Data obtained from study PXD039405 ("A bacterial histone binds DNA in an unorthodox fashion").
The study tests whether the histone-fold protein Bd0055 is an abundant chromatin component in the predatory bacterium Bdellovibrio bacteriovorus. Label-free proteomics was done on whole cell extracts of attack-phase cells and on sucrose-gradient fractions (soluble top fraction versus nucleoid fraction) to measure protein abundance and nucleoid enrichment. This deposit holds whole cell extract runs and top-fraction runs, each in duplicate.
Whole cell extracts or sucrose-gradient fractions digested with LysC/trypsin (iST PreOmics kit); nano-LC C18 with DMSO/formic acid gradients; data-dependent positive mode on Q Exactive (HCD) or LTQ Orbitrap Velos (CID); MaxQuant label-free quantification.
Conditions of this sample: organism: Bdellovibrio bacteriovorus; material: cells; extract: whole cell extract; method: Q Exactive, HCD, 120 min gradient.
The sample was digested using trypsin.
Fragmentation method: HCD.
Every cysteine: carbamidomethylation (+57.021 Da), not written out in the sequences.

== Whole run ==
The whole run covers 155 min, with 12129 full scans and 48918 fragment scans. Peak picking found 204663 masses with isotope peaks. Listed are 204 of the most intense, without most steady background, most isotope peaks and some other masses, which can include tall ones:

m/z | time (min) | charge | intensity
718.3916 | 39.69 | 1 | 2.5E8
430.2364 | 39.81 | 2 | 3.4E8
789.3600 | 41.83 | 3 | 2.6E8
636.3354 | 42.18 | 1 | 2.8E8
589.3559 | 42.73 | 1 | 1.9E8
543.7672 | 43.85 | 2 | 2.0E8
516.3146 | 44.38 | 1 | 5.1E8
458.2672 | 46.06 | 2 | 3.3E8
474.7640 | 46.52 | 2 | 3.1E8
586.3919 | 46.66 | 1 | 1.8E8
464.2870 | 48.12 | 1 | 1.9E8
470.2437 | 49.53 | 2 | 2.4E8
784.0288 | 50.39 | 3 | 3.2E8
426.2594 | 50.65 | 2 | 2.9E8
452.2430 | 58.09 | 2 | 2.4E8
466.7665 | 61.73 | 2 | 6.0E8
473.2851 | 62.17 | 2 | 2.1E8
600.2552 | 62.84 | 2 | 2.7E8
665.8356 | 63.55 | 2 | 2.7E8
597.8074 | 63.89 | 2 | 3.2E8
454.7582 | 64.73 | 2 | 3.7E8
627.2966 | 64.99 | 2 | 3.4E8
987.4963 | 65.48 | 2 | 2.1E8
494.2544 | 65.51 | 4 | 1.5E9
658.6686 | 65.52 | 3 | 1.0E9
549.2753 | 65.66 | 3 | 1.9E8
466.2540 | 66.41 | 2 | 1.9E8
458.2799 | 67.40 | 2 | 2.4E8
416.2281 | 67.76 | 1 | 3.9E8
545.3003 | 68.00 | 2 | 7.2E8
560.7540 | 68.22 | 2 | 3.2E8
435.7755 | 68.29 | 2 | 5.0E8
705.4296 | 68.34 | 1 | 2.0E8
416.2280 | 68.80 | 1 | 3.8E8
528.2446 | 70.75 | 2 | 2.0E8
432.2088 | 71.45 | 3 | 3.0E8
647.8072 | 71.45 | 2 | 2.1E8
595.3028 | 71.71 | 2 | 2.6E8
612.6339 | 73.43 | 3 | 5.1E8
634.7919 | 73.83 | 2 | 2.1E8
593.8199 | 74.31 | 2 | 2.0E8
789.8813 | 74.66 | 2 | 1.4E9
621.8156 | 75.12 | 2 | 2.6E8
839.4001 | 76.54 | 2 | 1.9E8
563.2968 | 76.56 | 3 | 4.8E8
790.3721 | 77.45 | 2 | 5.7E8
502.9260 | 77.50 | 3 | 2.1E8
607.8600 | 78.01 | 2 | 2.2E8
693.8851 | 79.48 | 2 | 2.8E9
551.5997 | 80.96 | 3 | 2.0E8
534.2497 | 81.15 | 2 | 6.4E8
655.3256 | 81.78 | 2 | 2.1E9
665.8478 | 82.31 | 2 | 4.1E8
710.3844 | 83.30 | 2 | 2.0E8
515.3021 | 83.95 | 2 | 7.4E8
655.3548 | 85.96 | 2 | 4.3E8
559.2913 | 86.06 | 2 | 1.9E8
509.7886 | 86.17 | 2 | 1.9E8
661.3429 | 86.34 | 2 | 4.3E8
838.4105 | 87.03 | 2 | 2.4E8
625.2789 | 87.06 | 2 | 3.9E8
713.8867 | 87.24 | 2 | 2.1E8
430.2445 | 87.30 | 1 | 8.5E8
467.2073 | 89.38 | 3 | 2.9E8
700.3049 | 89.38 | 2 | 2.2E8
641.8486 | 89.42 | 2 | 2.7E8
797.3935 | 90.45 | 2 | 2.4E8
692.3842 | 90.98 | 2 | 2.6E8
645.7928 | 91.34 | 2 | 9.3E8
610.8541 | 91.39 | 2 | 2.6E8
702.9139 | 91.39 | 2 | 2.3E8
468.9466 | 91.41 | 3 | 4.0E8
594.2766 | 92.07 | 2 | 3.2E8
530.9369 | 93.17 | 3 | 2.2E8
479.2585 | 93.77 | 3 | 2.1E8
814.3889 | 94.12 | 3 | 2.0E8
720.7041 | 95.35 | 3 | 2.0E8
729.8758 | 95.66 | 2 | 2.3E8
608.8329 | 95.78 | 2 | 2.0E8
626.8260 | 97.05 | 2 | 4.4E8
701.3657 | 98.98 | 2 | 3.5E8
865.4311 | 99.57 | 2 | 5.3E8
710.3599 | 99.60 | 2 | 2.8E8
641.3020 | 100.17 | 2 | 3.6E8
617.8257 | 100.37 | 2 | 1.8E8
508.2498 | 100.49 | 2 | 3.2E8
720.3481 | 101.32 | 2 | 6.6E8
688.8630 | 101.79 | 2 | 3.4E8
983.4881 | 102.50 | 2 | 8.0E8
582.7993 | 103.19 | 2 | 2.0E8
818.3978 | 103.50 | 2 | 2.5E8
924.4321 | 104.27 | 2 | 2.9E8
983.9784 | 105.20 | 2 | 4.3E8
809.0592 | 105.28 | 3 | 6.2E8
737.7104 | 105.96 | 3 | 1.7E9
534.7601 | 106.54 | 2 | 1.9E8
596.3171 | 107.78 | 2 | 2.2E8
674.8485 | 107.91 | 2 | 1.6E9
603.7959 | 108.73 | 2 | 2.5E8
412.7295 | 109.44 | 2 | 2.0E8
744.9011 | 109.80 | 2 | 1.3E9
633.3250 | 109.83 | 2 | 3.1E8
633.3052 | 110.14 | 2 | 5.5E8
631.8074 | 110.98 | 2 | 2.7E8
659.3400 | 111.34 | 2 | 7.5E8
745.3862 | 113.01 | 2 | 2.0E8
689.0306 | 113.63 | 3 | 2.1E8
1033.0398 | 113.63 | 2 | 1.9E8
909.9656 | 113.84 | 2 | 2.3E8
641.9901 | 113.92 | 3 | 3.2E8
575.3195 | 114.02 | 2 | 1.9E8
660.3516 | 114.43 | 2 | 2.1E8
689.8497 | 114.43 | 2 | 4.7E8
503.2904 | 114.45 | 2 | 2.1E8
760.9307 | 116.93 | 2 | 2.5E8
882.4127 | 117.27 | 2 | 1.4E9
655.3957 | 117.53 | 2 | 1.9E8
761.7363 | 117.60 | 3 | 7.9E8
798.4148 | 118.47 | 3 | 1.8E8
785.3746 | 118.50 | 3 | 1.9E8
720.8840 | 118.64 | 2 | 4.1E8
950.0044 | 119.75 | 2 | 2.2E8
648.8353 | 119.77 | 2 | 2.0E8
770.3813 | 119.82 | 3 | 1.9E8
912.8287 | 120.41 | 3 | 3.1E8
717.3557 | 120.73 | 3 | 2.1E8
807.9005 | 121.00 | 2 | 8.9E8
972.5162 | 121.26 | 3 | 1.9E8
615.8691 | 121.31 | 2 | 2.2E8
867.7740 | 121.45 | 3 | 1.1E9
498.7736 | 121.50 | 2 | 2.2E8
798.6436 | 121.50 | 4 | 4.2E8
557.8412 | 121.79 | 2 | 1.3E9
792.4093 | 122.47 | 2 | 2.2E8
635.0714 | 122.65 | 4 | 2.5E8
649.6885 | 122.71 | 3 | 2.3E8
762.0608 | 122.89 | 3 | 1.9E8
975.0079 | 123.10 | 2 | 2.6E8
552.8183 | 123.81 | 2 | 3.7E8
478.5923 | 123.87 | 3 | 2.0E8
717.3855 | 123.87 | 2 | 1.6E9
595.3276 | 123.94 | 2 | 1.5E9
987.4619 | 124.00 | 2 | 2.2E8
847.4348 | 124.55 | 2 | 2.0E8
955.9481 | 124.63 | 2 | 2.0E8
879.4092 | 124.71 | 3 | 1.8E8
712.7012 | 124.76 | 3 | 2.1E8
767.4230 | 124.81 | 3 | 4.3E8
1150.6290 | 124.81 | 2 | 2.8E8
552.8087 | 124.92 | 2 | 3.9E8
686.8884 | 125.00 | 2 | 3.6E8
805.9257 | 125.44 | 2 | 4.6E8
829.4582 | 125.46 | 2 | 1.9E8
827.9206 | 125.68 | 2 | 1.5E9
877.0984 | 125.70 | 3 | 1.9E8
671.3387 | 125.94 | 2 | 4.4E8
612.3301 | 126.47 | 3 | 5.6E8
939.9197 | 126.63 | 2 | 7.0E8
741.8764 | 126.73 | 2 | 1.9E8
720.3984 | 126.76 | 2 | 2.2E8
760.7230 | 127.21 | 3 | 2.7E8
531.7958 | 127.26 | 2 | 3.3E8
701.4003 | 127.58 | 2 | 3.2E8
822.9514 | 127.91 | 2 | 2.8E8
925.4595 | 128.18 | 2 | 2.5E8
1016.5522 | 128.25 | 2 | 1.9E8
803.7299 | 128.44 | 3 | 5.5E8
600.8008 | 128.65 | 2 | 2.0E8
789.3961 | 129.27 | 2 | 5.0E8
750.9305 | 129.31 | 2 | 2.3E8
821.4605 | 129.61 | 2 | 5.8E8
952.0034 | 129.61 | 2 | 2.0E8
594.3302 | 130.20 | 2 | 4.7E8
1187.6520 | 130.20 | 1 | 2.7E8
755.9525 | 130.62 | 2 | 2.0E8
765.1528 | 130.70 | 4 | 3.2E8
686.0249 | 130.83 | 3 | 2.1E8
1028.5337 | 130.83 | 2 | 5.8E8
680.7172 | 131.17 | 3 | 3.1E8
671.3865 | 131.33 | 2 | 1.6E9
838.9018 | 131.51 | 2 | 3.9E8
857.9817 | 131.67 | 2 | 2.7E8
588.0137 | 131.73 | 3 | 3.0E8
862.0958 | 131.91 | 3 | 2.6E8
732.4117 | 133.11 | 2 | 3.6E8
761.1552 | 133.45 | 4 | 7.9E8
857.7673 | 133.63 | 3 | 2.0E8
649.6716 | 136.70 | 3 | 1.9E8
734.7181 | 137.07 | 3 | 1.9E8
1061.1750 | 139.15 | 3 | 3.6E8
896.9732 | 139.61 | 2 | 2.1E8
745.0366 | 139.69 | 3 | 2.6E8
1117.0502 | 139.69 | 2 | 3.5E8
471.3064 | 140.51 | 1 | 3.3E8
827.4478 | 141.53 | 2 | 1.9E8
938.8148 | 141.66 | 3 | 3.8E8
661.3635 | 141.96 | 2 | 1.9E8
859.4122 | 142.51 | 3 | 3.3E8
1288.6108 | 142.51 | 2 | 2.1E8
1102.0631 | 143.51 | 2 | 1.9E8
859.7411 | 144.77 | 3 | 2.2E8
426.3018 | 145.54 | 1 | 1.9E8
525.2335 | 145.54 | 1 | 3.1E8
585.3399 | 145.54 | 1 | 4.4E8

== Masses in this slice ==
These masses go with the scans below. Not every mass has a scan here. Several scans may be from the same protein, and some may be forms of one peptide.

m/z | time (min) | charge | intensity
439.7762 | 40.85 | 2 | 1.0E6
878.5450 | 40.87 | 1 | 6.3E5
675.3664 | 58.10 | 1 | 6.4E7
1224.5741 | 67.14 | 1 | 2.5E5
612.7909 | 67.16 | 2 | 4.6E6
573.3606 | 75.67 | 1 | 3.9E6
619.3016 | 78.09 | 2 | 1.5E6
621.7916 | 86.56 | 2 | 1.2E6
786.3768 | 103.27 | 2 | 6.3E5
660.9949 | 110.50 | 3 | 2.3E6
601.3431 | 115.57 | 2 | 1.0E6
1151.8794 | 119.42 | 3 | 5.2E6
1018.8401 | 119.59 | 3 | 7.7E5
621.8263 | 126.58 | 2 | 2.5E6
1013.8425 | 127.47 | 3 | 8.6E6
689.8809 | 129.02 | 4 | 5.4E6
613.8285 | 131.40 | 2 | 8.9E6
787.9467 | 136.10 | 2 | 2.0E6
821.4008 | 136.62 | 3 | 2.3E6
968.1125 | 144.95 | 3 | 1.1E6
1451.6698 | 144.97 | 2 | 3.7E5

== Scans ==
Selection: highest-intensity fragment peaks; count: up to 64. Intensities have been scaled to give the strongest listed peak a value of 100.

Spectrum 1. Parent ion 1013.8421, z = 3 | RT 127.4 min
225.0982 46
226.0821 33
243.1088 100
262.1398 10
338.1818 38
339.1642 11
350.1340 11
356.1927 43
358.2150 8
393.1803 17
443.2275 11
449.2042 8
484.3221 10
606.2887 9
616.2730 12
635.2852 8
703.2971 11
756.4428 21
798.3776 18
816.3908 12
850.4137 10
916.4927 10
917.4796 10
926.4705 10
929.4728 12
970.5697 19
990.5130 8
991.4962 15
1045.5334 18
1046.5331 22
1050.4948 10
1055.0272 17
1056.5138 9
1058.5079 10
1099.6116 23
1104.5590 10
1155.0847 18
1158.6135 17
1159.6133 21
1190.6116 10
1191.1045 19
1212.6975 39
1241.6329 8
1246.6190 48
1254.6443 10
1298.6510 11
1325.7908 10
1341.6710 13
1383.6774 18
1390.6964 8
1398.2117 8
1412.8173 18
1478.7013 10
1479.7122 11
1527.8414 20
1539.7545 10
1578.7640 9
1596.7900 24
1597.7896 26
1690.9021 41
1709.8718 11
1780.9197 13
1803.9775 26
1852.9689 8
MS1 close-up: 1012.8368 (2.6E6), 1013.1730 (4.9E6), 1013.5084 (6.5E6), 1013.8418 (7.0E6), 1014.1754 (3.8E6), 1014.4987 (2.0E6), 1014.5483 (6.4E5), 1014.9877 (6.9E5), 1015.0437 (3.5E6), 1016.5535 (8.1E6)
Best candidate: NQLSNTATVEQAALGGVHPVAEMLNVMDK via the M+2 peak
Estimated confidence: very strong, 99%
From: Flagellar motor switch protein FliG (B9G79_02455, A0A1Z3N547)
Interpreted peaks: 225.0982 -> b2-H2O, 226.0821 -> b2-NH3, 243.1088 -> b2, 262.1398 -> y2, 338.1818 -> b3-H2O, 339.1642 -> b3-NH3, 356.1927 -> b3, 393.1803 -> y3, 443.2275 -> b4, 606.2887 -> y5, 850.4137 -> y7, 917.4796 -> y18-H2O++, 926.4705 -> y18++, 929.4728 -> b9, 990.5130 -> y19++, 1050.4948 -> y9, 1055.0272 -> y20++, 1058.5079 -> b10, 1104.5590 -> y21++, 1155.0847 -> y22++, 1190.6116 -> y23++, 1191.1045 -> y23++ isotope, 1246.6190 -> y11, 1341.6710 -> y26++, 1383.6774 -> y12, 1398.2117 -> y27++, 1539.7545 -> y14, 1578.7640 -> y15-H2O, 1596.7900 -> y15, 1597.7896 -> y15 isotope, 1709.8718 -> y16, 1780.9197 -> y17

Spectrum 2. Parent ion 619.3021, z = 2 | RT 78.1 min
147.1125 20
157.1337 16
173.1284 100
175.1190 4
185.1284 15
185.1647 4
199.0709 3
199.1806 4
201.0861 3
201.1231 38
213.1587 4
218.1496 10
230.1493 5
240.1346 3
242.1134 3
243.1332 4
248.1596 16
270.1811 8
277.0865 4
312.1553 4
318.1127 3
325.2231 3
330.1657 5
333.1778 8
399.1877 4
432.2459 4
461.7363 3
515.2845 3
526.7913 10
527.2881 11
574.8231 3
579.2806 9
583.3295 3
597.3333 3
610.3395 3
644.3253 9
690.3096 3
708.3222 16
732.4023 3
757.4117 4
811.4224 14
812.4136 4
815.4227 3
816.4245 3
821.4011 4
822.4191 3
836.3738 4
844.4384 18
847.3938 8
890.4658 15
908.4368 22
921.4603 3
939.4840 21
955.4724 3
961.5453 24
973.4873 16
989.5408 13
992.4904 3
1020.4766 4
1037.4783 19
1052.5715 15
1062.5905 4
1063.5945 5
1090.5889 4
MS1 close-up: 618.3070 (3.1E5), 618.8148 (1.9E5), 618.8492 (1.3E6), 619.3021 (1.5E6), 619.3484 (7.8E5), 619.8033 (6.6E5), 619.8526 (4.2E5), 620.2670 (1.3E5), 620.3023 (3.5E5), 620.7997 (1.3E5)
Best candidate: SLESLEM[+15.9949]VDAK
Estimated confidence: very strong, 99%
From: Flagellar motor switch protein FliG (B9G79_02455, A0A1Z3N547)
Interpreted peaks: 147.1125 -> y1, 173.1284 -> a2, 201.1231 -> b2, 218.1496 -> y2, 243.1332 -> int LE, 277.0865 -> int EM[+15.9949], 312.1553 -> b3-H2O, 330.1657 -> b3, 333.1778 -> y3, 399.1877 -> b4-H2O, 432.2459 -> y4, 515.2845 -> y5-CH4SO, 579.2806 -> y5, 644.3253 -> y6-CH4SO, 690.3096 -> y6-H2O, 708.3222 -> y6, 757.4117 -> y7-CH4SO, 821.4011 -> y7, 844.4384 -> y8-CH4SO, 908.4368 -> y8, 973.4873 -> y9-CH4SO, 1037.4783 -> y9

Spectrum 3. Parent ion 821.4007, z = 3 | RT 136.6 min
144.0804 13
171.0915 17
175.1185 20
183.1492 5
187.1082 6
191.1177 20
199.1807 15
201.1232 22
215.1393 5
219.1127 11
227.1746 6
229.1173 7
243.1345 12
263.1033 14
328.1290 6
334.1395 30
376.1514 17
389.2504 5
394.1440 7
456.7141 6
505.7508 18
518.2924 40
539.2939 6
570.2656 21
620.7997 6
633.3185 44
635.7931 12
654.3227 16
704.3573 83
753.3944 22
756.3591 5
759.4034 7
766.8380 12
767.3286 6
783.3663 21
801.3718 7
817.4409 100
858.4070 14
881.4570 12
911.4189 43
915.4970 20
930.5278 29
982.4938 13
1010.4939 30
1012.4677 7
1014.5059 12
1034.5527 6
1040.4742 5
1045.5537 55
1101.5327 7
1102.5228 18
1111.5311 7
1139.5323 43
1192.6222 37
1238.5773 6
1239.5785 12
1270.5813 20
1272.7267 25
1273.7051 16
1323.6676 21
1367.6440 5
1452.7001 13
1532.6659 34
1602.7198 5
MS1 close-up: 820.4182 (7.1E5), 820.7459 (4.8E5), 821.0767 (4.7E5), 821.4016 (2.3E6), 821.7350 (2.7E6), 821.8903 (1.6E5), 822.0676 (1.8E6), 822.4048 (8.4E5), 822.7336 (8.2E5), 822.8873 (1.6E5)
Best candidate: GRPIDDEQVEMFDIIADELTR
Estimated confidence: very strong, 99%
From: Heme chaperone HemW (B9G79_00385, A0A1Z3N425)
Interpreted peaks: 175.1185 -> y1, 199.1807 -> int II-CO, 201.1232 -> int ID-CO, 215.1393 -> int LT, 227.1746 -> int II, 229.1173 -> int ID, 243.1345 -> int EL, 263.1033 -> int FD, 389.2504 -> y3, 394.1440 -> int MFD, 505.7508 -> b9++, 518.2924 -> y4, 539.2939 -> b5, 570.2656 -> b10++, 633.3185 -> y5, 635.7931 -> b11++, 654.3227 -> b6, 704.3573 -> y6, 766.8380 -> b13++, 783.3663 -> b7, 817.4409 -> y7, 911.4189 -> b8, 930.5278 -> y8, 982.4938 -> a9, 1010.4939 -> b9, 1045.5537 -> y9, 1111.5311 -> a10, 1139.5323 -> b10, 1192.6222 -> y10, 1270.5813 -> b11, 1323.6676 -> y11, 1452.7001 -> y12, 1532.6659 -> b13

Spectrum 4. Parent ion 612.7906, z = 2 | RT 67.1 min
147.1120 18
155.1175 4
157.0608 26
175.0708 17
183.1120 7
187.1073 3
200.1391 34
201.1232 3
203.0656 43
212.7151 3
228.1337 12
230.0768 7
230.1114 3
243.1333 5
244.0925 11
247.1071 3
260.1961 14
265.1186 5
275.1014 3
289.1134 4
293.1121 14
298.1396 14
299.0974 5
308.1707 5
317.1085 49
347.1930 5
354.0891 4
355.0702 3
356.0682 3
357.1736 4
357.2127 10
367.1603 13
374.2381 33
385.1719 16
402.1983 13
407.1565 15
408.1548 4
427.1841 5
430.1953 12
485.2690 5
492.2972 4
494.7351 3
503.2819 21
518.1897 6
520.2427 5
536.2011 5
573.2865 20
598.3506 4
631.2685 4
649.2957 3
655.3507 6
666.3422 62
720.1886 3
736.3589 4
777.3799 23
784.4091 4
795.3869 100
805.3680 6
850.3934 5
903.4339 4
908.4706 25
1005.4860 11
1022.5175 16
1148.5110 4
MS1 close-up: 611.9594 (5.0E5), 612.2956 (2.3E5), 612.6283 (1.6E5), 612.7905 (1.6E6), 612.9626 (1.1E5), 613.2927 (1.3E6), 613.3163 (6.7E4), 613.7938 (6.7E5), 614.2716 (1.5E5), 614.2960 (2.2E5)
Best candidate: SDNIEYENLK
Estimated confidence: very strong, 99%
From: Flagellar motor switch protein FliG (B9G79_02455, A0A1Z3N547)
Interpreted peaks: 147.1120 -> y1, 175.0708 -> a2, 200.1391 -> int NI-CO, 203.0656 -> b2, 228.1337 -> int NI, 230.0768 -> int DN, 243.1333 -> int IE, 244.0925 -> int EN, 260.1961 -> y2, 265.1186 -> int EY-CO, 275.1014 -> int EY-H2O, 289.1134 -> a3, 293.1121 -> int EY, 299.0974 -> b3-H2O, 317.1085 -> b3, 357.1736 -> int NIE, 357.2127 -> y3-NH3, 374.2381 -> y3, 402.1983 -> a4, 407.1565 -> int YEN, 430.1953 -> b4, 485.2690 -> y4-H2O, 503.2819 -> y4, 520.2427 -> int NIEY, 536.2011 -> int EYEN, 666.3422 -> y5, 777.3799 -> y6-H2O, 795.3869 -> y6, 908.4706 -> y7, 1005.4860 -> y8-NH3, 1022.5175 -> y8
Apparently also in the isolation window: IGHIAYEEANYPEAEK (3+, m/z 611.96): 308.1707 -> b3, 347.1930 -> y3, 573.2865 -> y5, 655.3507 -> b6, 850.3934 -> y7

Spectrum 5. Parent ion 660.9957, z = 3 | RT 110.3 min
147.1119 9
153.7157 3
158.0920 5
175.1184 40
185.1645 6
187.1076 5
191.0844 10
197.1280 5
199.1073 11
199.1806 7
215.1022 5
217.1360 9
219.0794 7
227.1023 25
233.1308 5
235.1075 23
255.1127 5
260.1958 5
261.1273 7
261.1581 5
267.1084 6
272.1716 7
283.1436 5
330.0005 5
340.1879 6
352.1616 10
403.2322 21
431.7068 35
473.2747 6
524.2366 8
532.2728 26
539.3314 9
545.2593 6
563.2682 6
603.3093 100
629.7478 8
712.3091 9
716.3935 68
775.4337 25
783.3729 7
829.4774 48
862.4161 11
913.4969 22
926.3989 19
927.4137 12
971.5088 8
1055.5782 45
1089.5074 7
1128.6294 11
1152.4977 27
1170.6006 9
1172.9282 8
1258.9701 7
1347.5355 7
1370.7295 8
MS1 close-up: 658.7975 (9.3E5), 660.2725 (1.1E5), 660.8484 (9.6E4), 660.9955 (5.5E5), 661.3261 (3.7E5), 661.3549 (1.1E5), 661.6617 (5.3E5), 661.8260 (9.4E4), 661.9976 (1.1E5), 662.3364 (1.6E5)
Best candidate: M[+15.9949]ANLEHVDPELIAEIDR
Estimated confidence: very strong, 99%
From: Flagellar motor switch protein FliG (B9G79_02455, A0A1Z3N547)
Interpreted peaks: 158.0920 -> y1-NH3, 175.1184 -> y1, 187.1076 -> int VD-CO, 191.0844 -> a2, 199.1073 -> int PE-CO, 215.1022 -> int VD, 219.0794 -> b2, 227.1023 -> int PE, 267.1084 -> int EH, 340.1879 -> int PEL, 352.1616 -> int HVD, 403.2322 -> y3, 532.2728 -> y4, 603.3093 -> y5, 712.3091 -> b6, 716.3935 -> y6, 829.4774 -> y7, 926.3989 -> b8, 1055.5782 -> y9, 1152.4977 -> b10, 1170.6006 -> y10

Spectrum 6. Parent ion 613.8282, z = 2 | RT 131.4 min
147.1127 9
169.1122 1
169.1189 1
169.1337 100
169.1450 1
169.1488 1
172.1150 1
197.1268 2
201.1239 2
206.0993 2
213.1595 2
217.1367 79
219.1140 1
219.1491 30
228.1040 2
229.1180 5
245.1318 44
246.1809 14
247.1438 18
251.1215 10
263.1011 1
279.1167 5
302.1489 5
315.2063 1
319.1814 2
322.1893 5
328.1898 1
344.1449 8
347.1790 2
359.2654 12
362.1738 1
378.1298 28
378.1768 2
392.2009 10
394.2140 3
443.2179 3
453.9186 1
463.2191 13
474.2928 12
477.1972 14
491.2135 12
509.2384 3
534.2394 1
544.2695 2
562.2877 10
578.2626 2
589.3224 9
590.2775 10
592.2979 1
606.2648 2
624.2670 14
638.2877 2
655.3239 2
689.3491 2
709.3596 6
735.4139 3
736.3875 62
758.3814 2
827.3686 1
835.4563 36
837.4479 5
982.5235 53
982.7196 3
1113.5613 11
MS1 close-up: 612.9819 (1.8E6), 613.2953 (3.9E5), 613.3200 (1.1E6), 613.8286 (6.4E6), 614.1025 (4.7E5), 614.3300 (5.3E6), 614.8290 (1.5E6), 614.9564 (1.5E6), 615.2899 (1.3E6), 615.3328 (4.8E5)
Best candidate: LMFVFDDIVK
Estimated confidence: very strong, 99%
From: Flagellar motor switch protein FliG (B9G79_02455, A0A1Z3N547)
Interpreted peaks: 147.1127 -> y1, 201.1239 -> int DI-CO, 213.1595 -> int IV, 217.1367 -> a2, 219.1491 -> int FV-CO, 229.1180 -> int DI, 245.1318 -> b2, 246.1809 -> y2, 247.1438 -> int FV, 251.1215 -> int MF-CO, 263.1011 -> int FD, 279.1167 -> int MF, 344.1449 -> int DDI, 359.2654 -> y3, 362.1738 -> int VFD, 378.1298 -> int FDD, 392.2009 -> b3, 394.2140 -> int FVF, 474.2928 -> y4, 477.1972 -> int VFDD, 491.2135 -> int FDDI, 509.2384 -> int FVFD, 589.3224 -> y5, 736.3875 -> y6, 835.4563 -> y7, 982.5235 -> y8, 1113.5613 -> y9

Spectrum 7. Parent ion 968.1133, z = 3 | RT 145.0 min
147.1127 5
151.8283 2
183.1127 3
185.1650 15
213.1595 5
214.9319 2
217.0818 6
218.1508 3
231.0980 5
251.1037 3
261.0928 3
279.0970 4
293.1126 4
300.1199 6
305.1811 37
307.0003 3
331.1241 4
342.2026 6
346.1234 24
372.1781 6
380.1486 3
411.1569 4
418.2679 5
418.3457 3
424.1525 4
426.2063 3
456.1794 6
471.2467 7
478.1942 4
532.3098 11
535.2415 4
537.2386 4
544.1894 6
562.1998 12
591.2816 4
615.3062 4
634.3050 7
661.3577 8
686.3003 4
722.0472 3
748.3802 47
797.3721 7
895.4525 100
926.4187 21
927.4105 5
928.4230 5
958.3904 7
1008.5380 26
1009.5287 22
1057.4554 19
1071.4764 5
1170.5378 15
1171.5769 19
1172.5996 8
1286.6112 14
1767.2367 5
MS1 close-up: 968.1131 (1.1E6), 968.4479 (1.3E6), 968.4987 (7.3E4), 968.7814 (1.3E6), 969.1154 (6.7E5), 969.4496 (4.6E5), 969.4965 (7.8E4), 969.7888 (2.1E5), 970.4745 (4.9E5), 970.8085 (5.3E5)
Best candidate: VLEEYYEMISETEDYIFSENISAK
Estimated confidence: very strong, 99%
From: Flagellar motor switch protein FliG (B9G79_02455, A0A1Z3N547)
Interpreted peaks: 147.1127 -> y1, 185.1650 -> a2, 213.1595 -> b2, 217.0818 -> int SE, 218.1508 -> y2, 231.0980 -> int ET, 251.1037 -> int DY-CO, 261.0928 -> int EM, 279.0970 -> int DY, 293.1126 -> int EY, 305.1811 -> y3, 331.1241 -> int SEN, 342.2026 -> b3, 346.1234 -> int TED, 372.1781 -> int LEE, 418.2679 -> y4, 424.1525 -> int YEM, 456.1794 -> int EYY, 471.2467 -> b4, 478.1942 -> int FSEN, 532.3098 -> y5, 535.2415 -> int LEEY, 537.2386 -> int YEMI, 634.3050 -> b5, 661.3577 -> y6, 748.3802 -> y7, 797.3721 -> b6, 895.4525 -> y8, 926.4187 -> b7, 1008.5380 -> y9, 1057.4554 -> b8, 1170.5378 -> b9, 1286.6112 -> y11

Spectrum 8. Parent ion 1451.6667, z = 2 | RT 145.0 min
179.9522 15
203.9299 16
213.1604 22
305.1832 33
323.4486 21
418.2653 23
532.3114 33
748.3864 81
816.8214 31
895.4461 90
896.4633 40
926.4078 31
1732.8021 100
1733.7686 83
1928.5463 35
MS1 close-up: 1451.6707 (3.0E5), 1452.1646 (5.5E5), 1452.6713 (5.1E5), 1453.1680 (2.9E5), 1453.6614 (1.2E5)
Same neutral mass as scan 7, at another charge and at about the same time. The peaks in common include scan 7's b2, b7, y3, y4, y5, y7 and y8.
Best candidate: VLEEYYEMISETEDYIFSENISAK
Estimated confidence: strong, 90%
From: Flagellar motor switch protein FliG (B9G79_02455, A0A1Z3N547)
Interpreted peaks: 213.1604 -> b2, 305.1832 -> y3, 418.2653 -> y4, 532.3114 -> y5, 748.3864 -> y7, 895.4461 -> y8, 926.4078 -> b7, 1732.8021 -> y15

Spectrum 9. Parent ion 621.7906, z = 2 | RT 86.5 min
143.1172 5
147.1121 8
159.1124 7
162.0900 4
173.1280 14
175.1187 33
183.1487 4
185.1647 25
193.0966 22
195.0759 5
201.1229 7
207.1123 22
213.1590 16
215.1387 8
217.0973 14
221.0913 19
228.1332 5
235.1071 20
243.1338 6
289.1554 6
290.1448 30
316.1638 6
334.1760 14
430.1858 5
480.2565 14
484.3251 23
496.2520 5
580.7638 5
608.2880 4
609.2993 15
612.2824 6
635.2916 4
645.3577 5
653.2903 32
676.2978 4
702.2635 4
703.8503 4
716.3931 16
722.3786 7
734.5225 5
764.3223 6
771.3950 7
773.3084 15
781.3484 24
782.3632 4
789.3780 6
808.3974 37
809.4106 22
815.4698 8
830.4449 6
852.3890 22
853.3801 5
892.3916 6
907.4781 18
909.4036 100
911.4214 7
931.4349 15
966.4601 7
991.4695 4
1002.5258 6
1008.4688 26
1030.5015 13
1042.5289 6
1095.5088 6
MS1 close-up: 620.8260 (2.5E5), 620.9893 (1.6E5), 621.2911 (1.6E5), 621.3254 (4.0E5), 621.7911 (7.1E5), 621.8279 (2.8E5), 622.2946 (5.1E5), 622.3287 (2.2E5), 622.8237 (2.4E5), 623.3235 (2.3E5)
Best candidate: FSVGAQTFDDR
Estimated confidence: very strong, 99%
From: Heme chaperone HemW (B9G79_00385, A0A1Z3N425)
Interpreted peaks: 175.1187 -> y1, 207.1123 -> a2, 217.0973 -> b2-H2O, 228.1332 -> int VGA, 235.1071 -> b2, 290.1448 -> y2, 316.1638 -> b3-H2O, 334.1760 -> b3, 653.2903 -> y5, 764.3223 -> y6-NH3, 781.3484 -> y6, 852.3890 -> y7, 892.3916 -> y8-NH3, 909.4036 -> y8, 1008.4688 -> y9, 1095.5088 -> y10

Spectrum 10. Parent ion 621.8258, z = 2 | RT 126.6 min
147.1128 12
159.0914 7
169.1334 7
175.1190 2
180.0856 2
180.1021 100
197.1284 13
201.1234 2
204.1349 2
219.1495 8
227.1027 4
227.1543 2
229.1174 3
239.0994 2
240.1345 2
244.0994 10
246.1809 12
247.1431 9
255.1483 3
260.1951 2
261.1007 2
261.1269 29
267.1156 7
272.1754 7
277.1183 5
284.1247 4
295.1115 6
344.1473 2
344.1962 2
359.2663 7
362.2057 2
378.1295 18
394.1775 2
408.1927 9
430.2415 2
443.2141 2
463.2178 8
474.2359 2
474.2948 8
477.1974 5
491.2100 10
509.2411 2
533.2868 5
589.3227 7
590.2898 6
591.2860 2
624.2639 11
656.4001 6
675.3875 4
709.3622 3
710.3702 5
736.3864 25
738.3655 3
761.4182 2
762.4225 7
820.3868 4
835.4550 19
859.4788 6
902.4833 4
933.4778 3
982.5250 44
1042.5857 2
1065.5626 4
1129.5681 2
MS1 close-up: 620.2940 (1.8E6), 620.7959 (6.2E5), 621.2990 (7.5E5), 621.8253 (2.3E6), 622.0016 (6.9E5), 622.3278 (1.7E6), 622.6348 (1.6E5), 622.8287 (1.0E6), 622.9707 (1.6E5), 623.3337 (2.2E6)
Compared with scan 6, the neutral mass is about 16.00 Da heavier. The peaks in common include scan 6's y1, y2, y3, y4, y5, y6, y7 and y8. Shifted by that mass: that scan's b2 to 261.1269, b3 to 408.1927, y9 to 1129.5681.
Best candidate: LM[+15.9949]FVFDDIVK
Estimated confidence: very strong, 99%
From: Flagellar motor switch protein FliG (B9G79_02455, A0A1Z3N547)
Interpreted peaks: 147.1128 -> y1, 197.1284 -> b2-CH4SO, 246.1809 -> y2, 261.1269 -> b2, 344.1473 -> int DDI, 344.1962 -> b3-CH4SO, 359.2663 -> y3, 378.1295 -> int FDD, 394.1775 -> int M[+15.9949]FV, 408.1927 -> b3, 443.2141 -> int DDIV, 474.2948 -> y4, 477.1974 -> int VFDD, 509.2411 -> int FVFD, 589.3227 -> y5, 736.3864 -> y6, 820.3868 -> b7-CH4SO, 835.4550 -> y7, 933.4778 -> b8-CH4SO, 982.5250 -> y8, 1065.5626 -> y9-CH4SO, 1129.5681 -> y9

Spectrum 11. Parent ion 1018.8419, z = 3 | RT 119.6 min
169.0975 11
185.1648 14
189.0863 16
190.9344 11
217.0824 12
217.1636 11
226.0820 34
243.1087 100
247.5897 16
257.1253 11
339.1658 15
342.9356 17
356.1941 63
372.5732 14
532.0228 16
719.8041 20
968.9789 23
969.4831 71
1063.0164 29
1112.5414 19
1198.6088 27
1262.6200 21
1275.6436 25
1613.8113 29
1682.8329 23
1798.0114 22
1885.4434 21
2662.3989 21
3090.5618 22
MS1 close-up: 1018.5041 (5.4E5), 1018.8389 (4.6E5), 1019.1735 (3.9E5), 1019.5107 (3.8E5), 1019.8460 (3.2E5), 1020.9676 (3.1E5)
Best candidate: NQLSNTATVEQAALGGVHPVAEM[+15.9949]LNVMDK via the M+1 peak
Estimated confidence: very weak, 30%
Other contenders: NQLSNTATVEQAALGGVHPVAEMLNVM[+15.9949]DK via the M+1 peak, very weak, 30%
These differ only in where the modification sits.
From: Flagellar motor switch protein FliG (B9G79_02455, A0A1Z3N547), if the peptide is right
Interpreted peaks (best match): 226.0820 -> b2-NH3, 243.1087 -> b2, 339.1658 -> b3-NH3, 356.1941 -> b3, 1063.0164 -> y20++, 1112.5414 -> y21++, 1198.6088 -> y23++, 1262.6200 -> y11

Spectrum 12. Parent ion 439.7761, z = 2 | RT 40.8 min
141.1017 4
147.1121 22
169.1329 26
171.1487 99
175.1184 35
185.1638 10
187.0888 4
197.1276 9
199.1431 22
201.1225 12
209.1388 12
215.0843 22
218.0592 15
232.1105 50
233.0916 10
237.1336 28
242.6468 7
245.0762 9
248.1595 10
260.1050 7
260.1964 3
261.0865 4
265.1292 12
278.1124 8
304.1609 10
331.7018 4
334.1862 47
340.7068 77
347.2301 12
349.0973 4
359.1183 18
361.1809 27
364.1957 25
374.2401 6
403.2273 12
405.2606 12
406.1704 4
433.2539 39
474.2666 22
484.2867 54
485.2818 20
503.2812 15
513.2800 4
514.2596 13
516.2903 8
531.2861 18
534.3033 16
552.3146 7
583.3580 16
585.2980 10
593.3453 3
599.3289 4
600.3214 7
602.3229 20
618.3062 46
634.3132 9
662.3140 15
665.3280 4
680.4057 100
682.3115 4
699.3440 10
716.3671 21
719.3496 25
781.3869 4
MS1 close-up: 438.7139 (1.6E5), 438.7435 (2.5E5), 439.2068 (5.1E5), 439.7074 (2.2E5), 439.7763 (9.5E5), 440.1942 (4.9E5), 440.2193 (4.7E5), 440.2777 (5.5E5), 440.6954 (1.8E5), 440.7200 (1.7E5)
Best candidate: VVPVHVTK
Estimated confidence: very strong, 99%
From: Flagellar motor switch protein FliG (B9G79_02455, A0A1Z3N547)
Interpreted peaks: 147.1121 -> y1, 171.1487 -> a2, 199.1431 -> b2, 242.6468 -> y4++, 248.1595 -> y2, 331.7018 -> y6-H2O++, 334.1862 -> int PVH, 340.7068 -> y6++, 347.2301 -> y3, 433.2539 -> int VPVH, 484.2867 -> y4, 534.3033 -> int PVHVT, 583.3580 -> y5, 680.4057 -> y6
Apparently also in the isolation window: CGMQVER (2+, m/z 440.19): 175.1184 -> y1, 218.0592 -> b2, 304.1609 -> y2, 349.0973 -> b3, 403.2273 -> y3, 531.2861 -> y4, 719.3496 -> y6

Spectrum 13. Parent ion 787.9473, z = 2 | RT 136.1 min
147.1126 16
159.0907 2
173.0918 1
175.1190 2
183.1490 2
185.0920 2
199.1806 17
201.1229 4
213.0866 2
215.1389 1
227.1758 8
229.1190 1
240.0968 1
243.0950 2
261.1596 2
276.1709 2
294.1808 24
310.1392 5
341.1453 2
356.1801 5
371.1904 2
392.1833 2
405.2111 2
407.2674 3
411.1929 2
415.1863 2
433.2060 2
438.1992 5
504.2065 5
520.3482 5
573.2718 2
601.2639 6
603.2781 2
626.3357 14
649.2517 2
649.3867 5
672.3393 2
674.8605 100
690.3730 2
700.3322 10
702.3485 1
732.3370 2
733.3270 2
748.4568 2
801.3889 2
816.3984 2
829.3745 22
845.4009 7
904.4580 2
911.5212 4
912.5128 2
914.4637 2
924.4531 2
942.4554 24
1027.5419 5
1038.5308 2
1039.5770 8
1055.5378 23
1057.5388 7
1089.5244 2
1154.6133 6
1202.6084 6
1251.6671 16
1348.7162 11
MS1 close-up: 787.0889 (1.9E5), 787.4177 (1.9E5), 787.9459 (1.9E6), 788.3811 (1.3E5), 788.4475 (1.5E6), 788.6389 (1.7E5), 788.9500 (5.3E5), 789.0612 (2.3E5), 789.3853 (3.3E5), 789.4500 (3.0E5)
Best candidate: ILPPDQYVELLFK
Estimated confidence: very strong, 99%
From: Heme chaperone HemW (B9G79_00385, A0A1Z3N425)
Interpreted peaks: 147.1126 -> y1, 185.0920 -> int PD-CO, 199.1806 -> a2, 201.1229 -> int VE-CO, 213.0866 -> int PD, 227.1758 -> b2, 229.1190 -> int VE, 261.1596 -> int LF, 276.1709 -> y2-H2O, 294.1808 -> y2, 310.1392 -> int PPD, 341.1453 -> int PDQ, 392.1833 -> int YVE, 407.2674 -> y3, 438.1992 -> int PPDQ, 504.2065 -> int PDQY, 520.3482 -> y4, 601.2639 -> int PPDQY, 603.2781 -> int PDQYV, 626.3357 -> y10++, 649.3867 -> y5, 674.8605 -> y11++, 700.3322 -> int PPDQYV, 748.4568 -> y6, 911.5212 -> y7, 1027.5419 -> a9, 1038.5308 -> b9-NH3, 1039.5770 -> y8, 1055.5378 -> b9, 1154.6133 -> y9, 1251.6671 -> y10, 1348.7162 -> y11

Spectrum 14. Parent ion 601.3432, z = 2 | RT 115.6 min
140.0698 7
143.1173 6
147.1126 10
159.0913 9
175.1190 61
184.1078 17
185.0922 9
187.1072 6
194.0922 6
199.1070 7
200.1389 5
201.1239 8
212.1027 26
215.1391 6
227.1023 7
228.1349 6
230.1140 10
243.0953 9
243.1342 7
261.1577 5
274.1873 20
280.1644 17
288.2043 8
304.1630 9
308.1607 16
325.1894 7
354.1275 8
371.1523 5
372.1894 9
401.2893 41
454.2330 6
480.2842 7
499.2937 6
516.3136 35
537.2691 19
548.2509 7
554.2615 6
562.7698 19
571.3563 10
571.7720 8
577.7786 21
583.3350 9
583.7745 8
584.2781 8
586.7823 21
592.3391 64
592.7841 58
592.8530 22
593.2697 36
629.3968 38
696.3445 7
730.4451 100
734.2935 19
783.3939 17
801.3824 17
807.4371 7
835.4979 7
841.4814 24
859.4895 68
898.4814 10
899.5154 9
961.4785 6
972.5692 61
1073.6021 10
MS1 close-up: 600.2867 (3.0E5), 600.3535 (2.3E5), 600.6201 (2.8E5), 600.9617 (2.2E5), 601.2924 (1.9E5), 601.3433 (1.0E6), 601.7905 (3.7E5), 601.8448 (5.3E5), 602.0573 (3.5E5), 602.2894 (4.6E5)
Best candidate: QTLETLDLLR
Estimated confidence: very strong, 99%
From: Heme chaperone HemW (B9G79_00385, A0A1Z3N425)
Interpreted peaks: 175.1190 -> y1, 212.1027 -> b2-H2O, 215.1391 -> int TL, 230.1140 -> b2, 243.1342 -> int LE, 288.2043 -> y2, 325.1894 -> b3-H2O, 401.2893 -> y3, 454.2330 -> b4-H2O, 499.2937 -> y4-NH3, 516.3136 -> y4, 592.3391 -> parent-H2O++, 629.3968 -> y5, 730.4451 -> y6, 783.3939 -> b7-H2O, 841.4814 -> y7-H2O, 859.4895 -> y7, 972.5692 -> y8

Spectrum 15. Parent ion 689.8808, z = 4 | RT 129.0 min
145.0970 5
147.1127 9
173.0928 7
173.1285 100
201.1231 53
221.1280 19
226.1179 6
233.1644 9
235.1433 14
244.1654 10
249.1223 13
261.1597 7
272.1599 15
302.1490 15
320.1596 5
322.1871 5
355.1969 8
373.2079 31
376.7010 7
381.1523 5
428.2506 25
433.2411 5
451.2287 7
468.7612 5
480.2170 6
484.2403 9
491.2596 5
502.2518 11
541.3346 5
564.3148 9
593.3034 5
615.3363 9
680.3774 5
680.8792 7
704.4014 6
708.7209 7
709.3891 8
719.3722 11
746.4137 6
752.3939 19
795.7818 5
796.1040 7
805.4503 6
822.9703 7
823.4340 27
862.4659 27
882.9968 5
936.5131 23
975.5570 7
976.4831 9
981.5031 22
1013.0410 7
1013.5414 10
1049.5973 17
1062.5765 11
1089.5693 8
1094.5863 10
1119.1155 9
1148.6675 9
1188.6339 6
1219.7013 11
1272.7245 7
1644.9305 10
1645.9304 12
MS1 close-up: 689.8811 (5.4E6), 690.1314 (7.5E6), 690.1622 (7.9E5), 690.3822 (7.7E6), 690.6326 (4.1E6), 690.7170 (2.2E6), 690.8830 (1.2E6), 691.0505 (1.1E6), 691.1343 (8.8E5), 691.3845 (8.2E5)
Best candidate: SLATFLVNEHPQTVAVILAHLEPEK
Estimated confidence: very strong, 99%
From: Flagellar motor switch protein FliG (B9G79_02455, A0A1Z3N547)
Interpreted peaks: 145.0970 -> int AT-CO, 147.1127 -> y1, 173.0928 -> int AT, 173.1285 -> a2, 201.1231 -> b2, 221.1280 -> int TF-CO, 226.1179 -> int PQ, 233.1644 -> int FL-CO, 244.1654 -> a3, 249.1223 -> int TF, 261.1597 -> int FL, 272.1599 -> b3, 302.1490 -> int ATF-H2O, 320.1596 -> int ATF, 322.1871 -> int LAH, 355.1969 -> b4-H2O, 373.2079 -> b4, 376.7010 -> y6++, 381.1523 -> int NEH, 433.2411 -> int LATF, 451.2287 -> int AHLE, 468.7612 -> y8++, 480.2170 -> int VNEH, 484.2403 -> y4-H2O, 502.2518 -> y4, 615.3363 -> y5, 708.7209 -> y19+++, 746.4137 -> y20+++, 752.3939 -> y6, 822.9703 -> y15++, 823.4340 -> y7, 936.5131 -> y8, 1013.0410 -> y18++, 1013.5414 -> y18++ isotope, 1049.5973 -> y9, 1062.5765 -> y19++, 1119.1155 -> y20++, 1148.6675 -> y10, 1219.7013 -> y11, 1644.9305 -> y15, 1645.9304 -> y15 isotope

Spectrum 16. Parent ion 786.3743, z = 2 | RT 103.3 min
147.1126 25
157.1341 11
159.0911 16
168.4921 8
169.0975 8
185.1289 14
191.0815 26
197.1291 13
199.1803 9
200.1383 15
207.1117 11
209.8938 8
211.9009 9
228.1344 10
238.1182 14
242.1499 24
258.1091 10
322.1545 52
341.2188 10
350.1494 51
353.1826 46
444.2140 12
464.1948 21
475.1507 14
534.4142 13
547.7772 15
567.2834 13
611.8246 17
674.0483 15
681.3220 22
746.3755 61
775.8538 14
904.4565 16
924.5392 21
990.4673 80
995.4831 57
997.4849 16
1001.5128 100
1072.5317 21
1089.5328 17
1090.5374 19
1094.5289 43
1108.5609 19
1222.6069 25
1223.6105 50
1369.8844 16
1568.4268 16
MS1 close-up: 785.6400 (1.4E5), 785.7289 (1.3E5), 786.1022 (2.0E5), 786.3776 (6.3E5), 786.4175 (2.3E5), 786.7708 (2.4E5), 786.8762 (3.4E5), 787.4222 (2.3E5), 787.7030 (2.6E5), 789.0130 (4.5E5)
Best candidate: YWNINSINEYQK
Estimated confidence: strong, 90%
From: Heme chaperone HemW (B9G79_00385, A0A1Z3N425)
Interpreted peaks: 147.1126 -> y1, 159.0911 -> imm W, 322.1545 -> a2, 350.1494 -> b2, 464.1948 -> b3, 567.2834 -> y4, 681.3220 -> y5, 995.4831 -> y8, 1090.5374 -> y9-H2O, 1108.5609 -> y9, 1222.6069 -> y10

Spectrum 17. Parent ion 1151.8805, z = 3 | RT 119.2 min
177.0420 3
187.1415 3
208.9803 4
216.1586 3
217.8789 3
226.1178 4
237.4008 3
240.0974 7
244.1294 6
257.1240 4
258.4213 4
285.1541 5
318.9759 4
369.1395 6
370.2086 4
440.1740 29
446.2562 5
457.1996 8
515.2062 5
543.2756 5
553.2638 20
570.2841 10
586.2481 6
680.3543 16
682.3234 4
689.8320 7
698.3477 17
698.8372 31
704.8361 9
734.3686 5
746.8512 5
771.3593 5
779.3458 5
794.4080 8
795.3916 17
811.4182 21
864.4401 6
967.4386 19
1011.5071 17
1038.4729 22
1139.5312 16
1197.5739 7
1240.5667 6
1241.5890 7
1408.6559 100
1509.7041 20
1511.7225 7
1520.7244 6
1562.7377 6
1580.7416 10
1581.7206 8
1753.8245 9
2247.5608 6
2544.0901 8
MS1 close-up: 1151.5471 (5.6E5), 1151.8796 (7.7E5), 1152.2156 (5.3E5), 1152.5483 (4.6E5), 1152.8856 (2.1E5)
Best candidate: unassigned

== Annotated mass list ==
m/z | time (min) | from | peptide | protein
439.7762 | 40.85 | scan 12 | VVPVHVTK | Flagellar motor switch protein FliG (A0A1Z3N547)
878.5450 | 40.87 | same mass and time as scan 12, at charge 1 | VVPVHVTK | Flagellar motor switch protein FliG (A0A1Z3N547)
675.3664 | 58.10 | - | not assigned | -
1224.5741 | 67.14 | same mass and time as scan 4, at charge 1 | SDNIEYENLK | Flagellar motor switch protein FliG (A0A1Z3N547)
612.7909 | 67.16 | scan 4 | SDNIEYENLK | Flagellar motor switch protein FliG (A0A1Z3N547)
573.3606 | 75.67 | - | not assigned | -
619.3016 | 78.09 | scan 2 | SLESLEM[+15.9949]VDAK | Flagellar motor switch protein FliG (A0A1Z3N547)
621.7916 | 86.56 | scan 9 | FSVGAQTFDDR | Heme chaperone HemW (A0A1Z3N425)
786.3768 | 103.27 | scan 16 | YWNINSINEYQK | Heme chaperone HemW (A0A1Z3N425)
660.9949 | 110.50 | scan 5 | M[+15.9949]ANLEHVDPELIAEIDR | Flagellar motor switch protein FliG (A0A1Z3N547)
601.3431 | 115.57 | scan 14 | QTLETLDLLR | Heme chaperone HemW (A0A1Z3N425)
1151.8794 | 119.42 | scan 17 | not assigned | -
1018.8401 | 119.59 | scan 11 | NQLSNTATVEQAALGGVHPVAEM[+15.9949]LNVMDK via the M+1 peak (only a guess) | Flagellar motor switch protein FliG (A0A1Z3N547), if the peptide is right
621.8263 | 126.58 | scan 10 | LM[+15.9949]FVFDDIVK | Flagellar motor switch protein FliG (A0A1Z3N547)
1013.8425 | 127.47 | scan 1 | NQLSNTATVEQAALGGVHPVAEMLNVMDK via the M+2 peak | Flagellar motor switch protein FliG (A0A1Z3N547)
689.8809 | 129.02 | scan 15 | SLATFLVNEHPQTVAVILAHLEPEK | Flagellar motor switch protein FliG (A0A1Z3N547)
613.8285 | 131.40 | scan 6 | LMFVFDDIVK | Flagellar motor switch protein FliG (A0A1Z3N547)
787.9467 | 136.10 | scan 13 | ILPPDQYVELLFK | Heme chaperone HemW (A0A1Z3N425)
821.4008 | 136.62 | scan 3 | GRPIDDEQVEMFDIIADELTR | Heme chaperone HemW (A0A1Z3N425)
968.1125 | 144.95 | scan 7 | VLEEYYEMISETEDYIFSENISAK | Flagellar motor switch protein FliG (A0A1Z3N547)
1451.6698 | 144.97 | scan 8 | VLEEYYEMISETEDYIFSENISAK | Flagellar motor switch protein FliG (A0A1Z3N547)

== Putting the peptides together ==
- Scans 1, 2, 4, 5, 6, 7, 8, 10, 12 and 15: 8 peptides of Flagellar motor switch protein FliG (B9G79_02455, A0A1Z3N547). These scans cover residues 6-15, 56-63, 65-88, 116-151, 171-187, 191-219 and 243-252 of its 344 residues. Scan 11 may belong here too.
- Scans 3, 9, 13, 14 and 16: 5 peptides of Heme chaperone HemW (B9G79_00385, A0A1Z3N425). These scans cover residues 29-41, 118-128, 141-150, 203-223 and 273-284 of its 390 residues.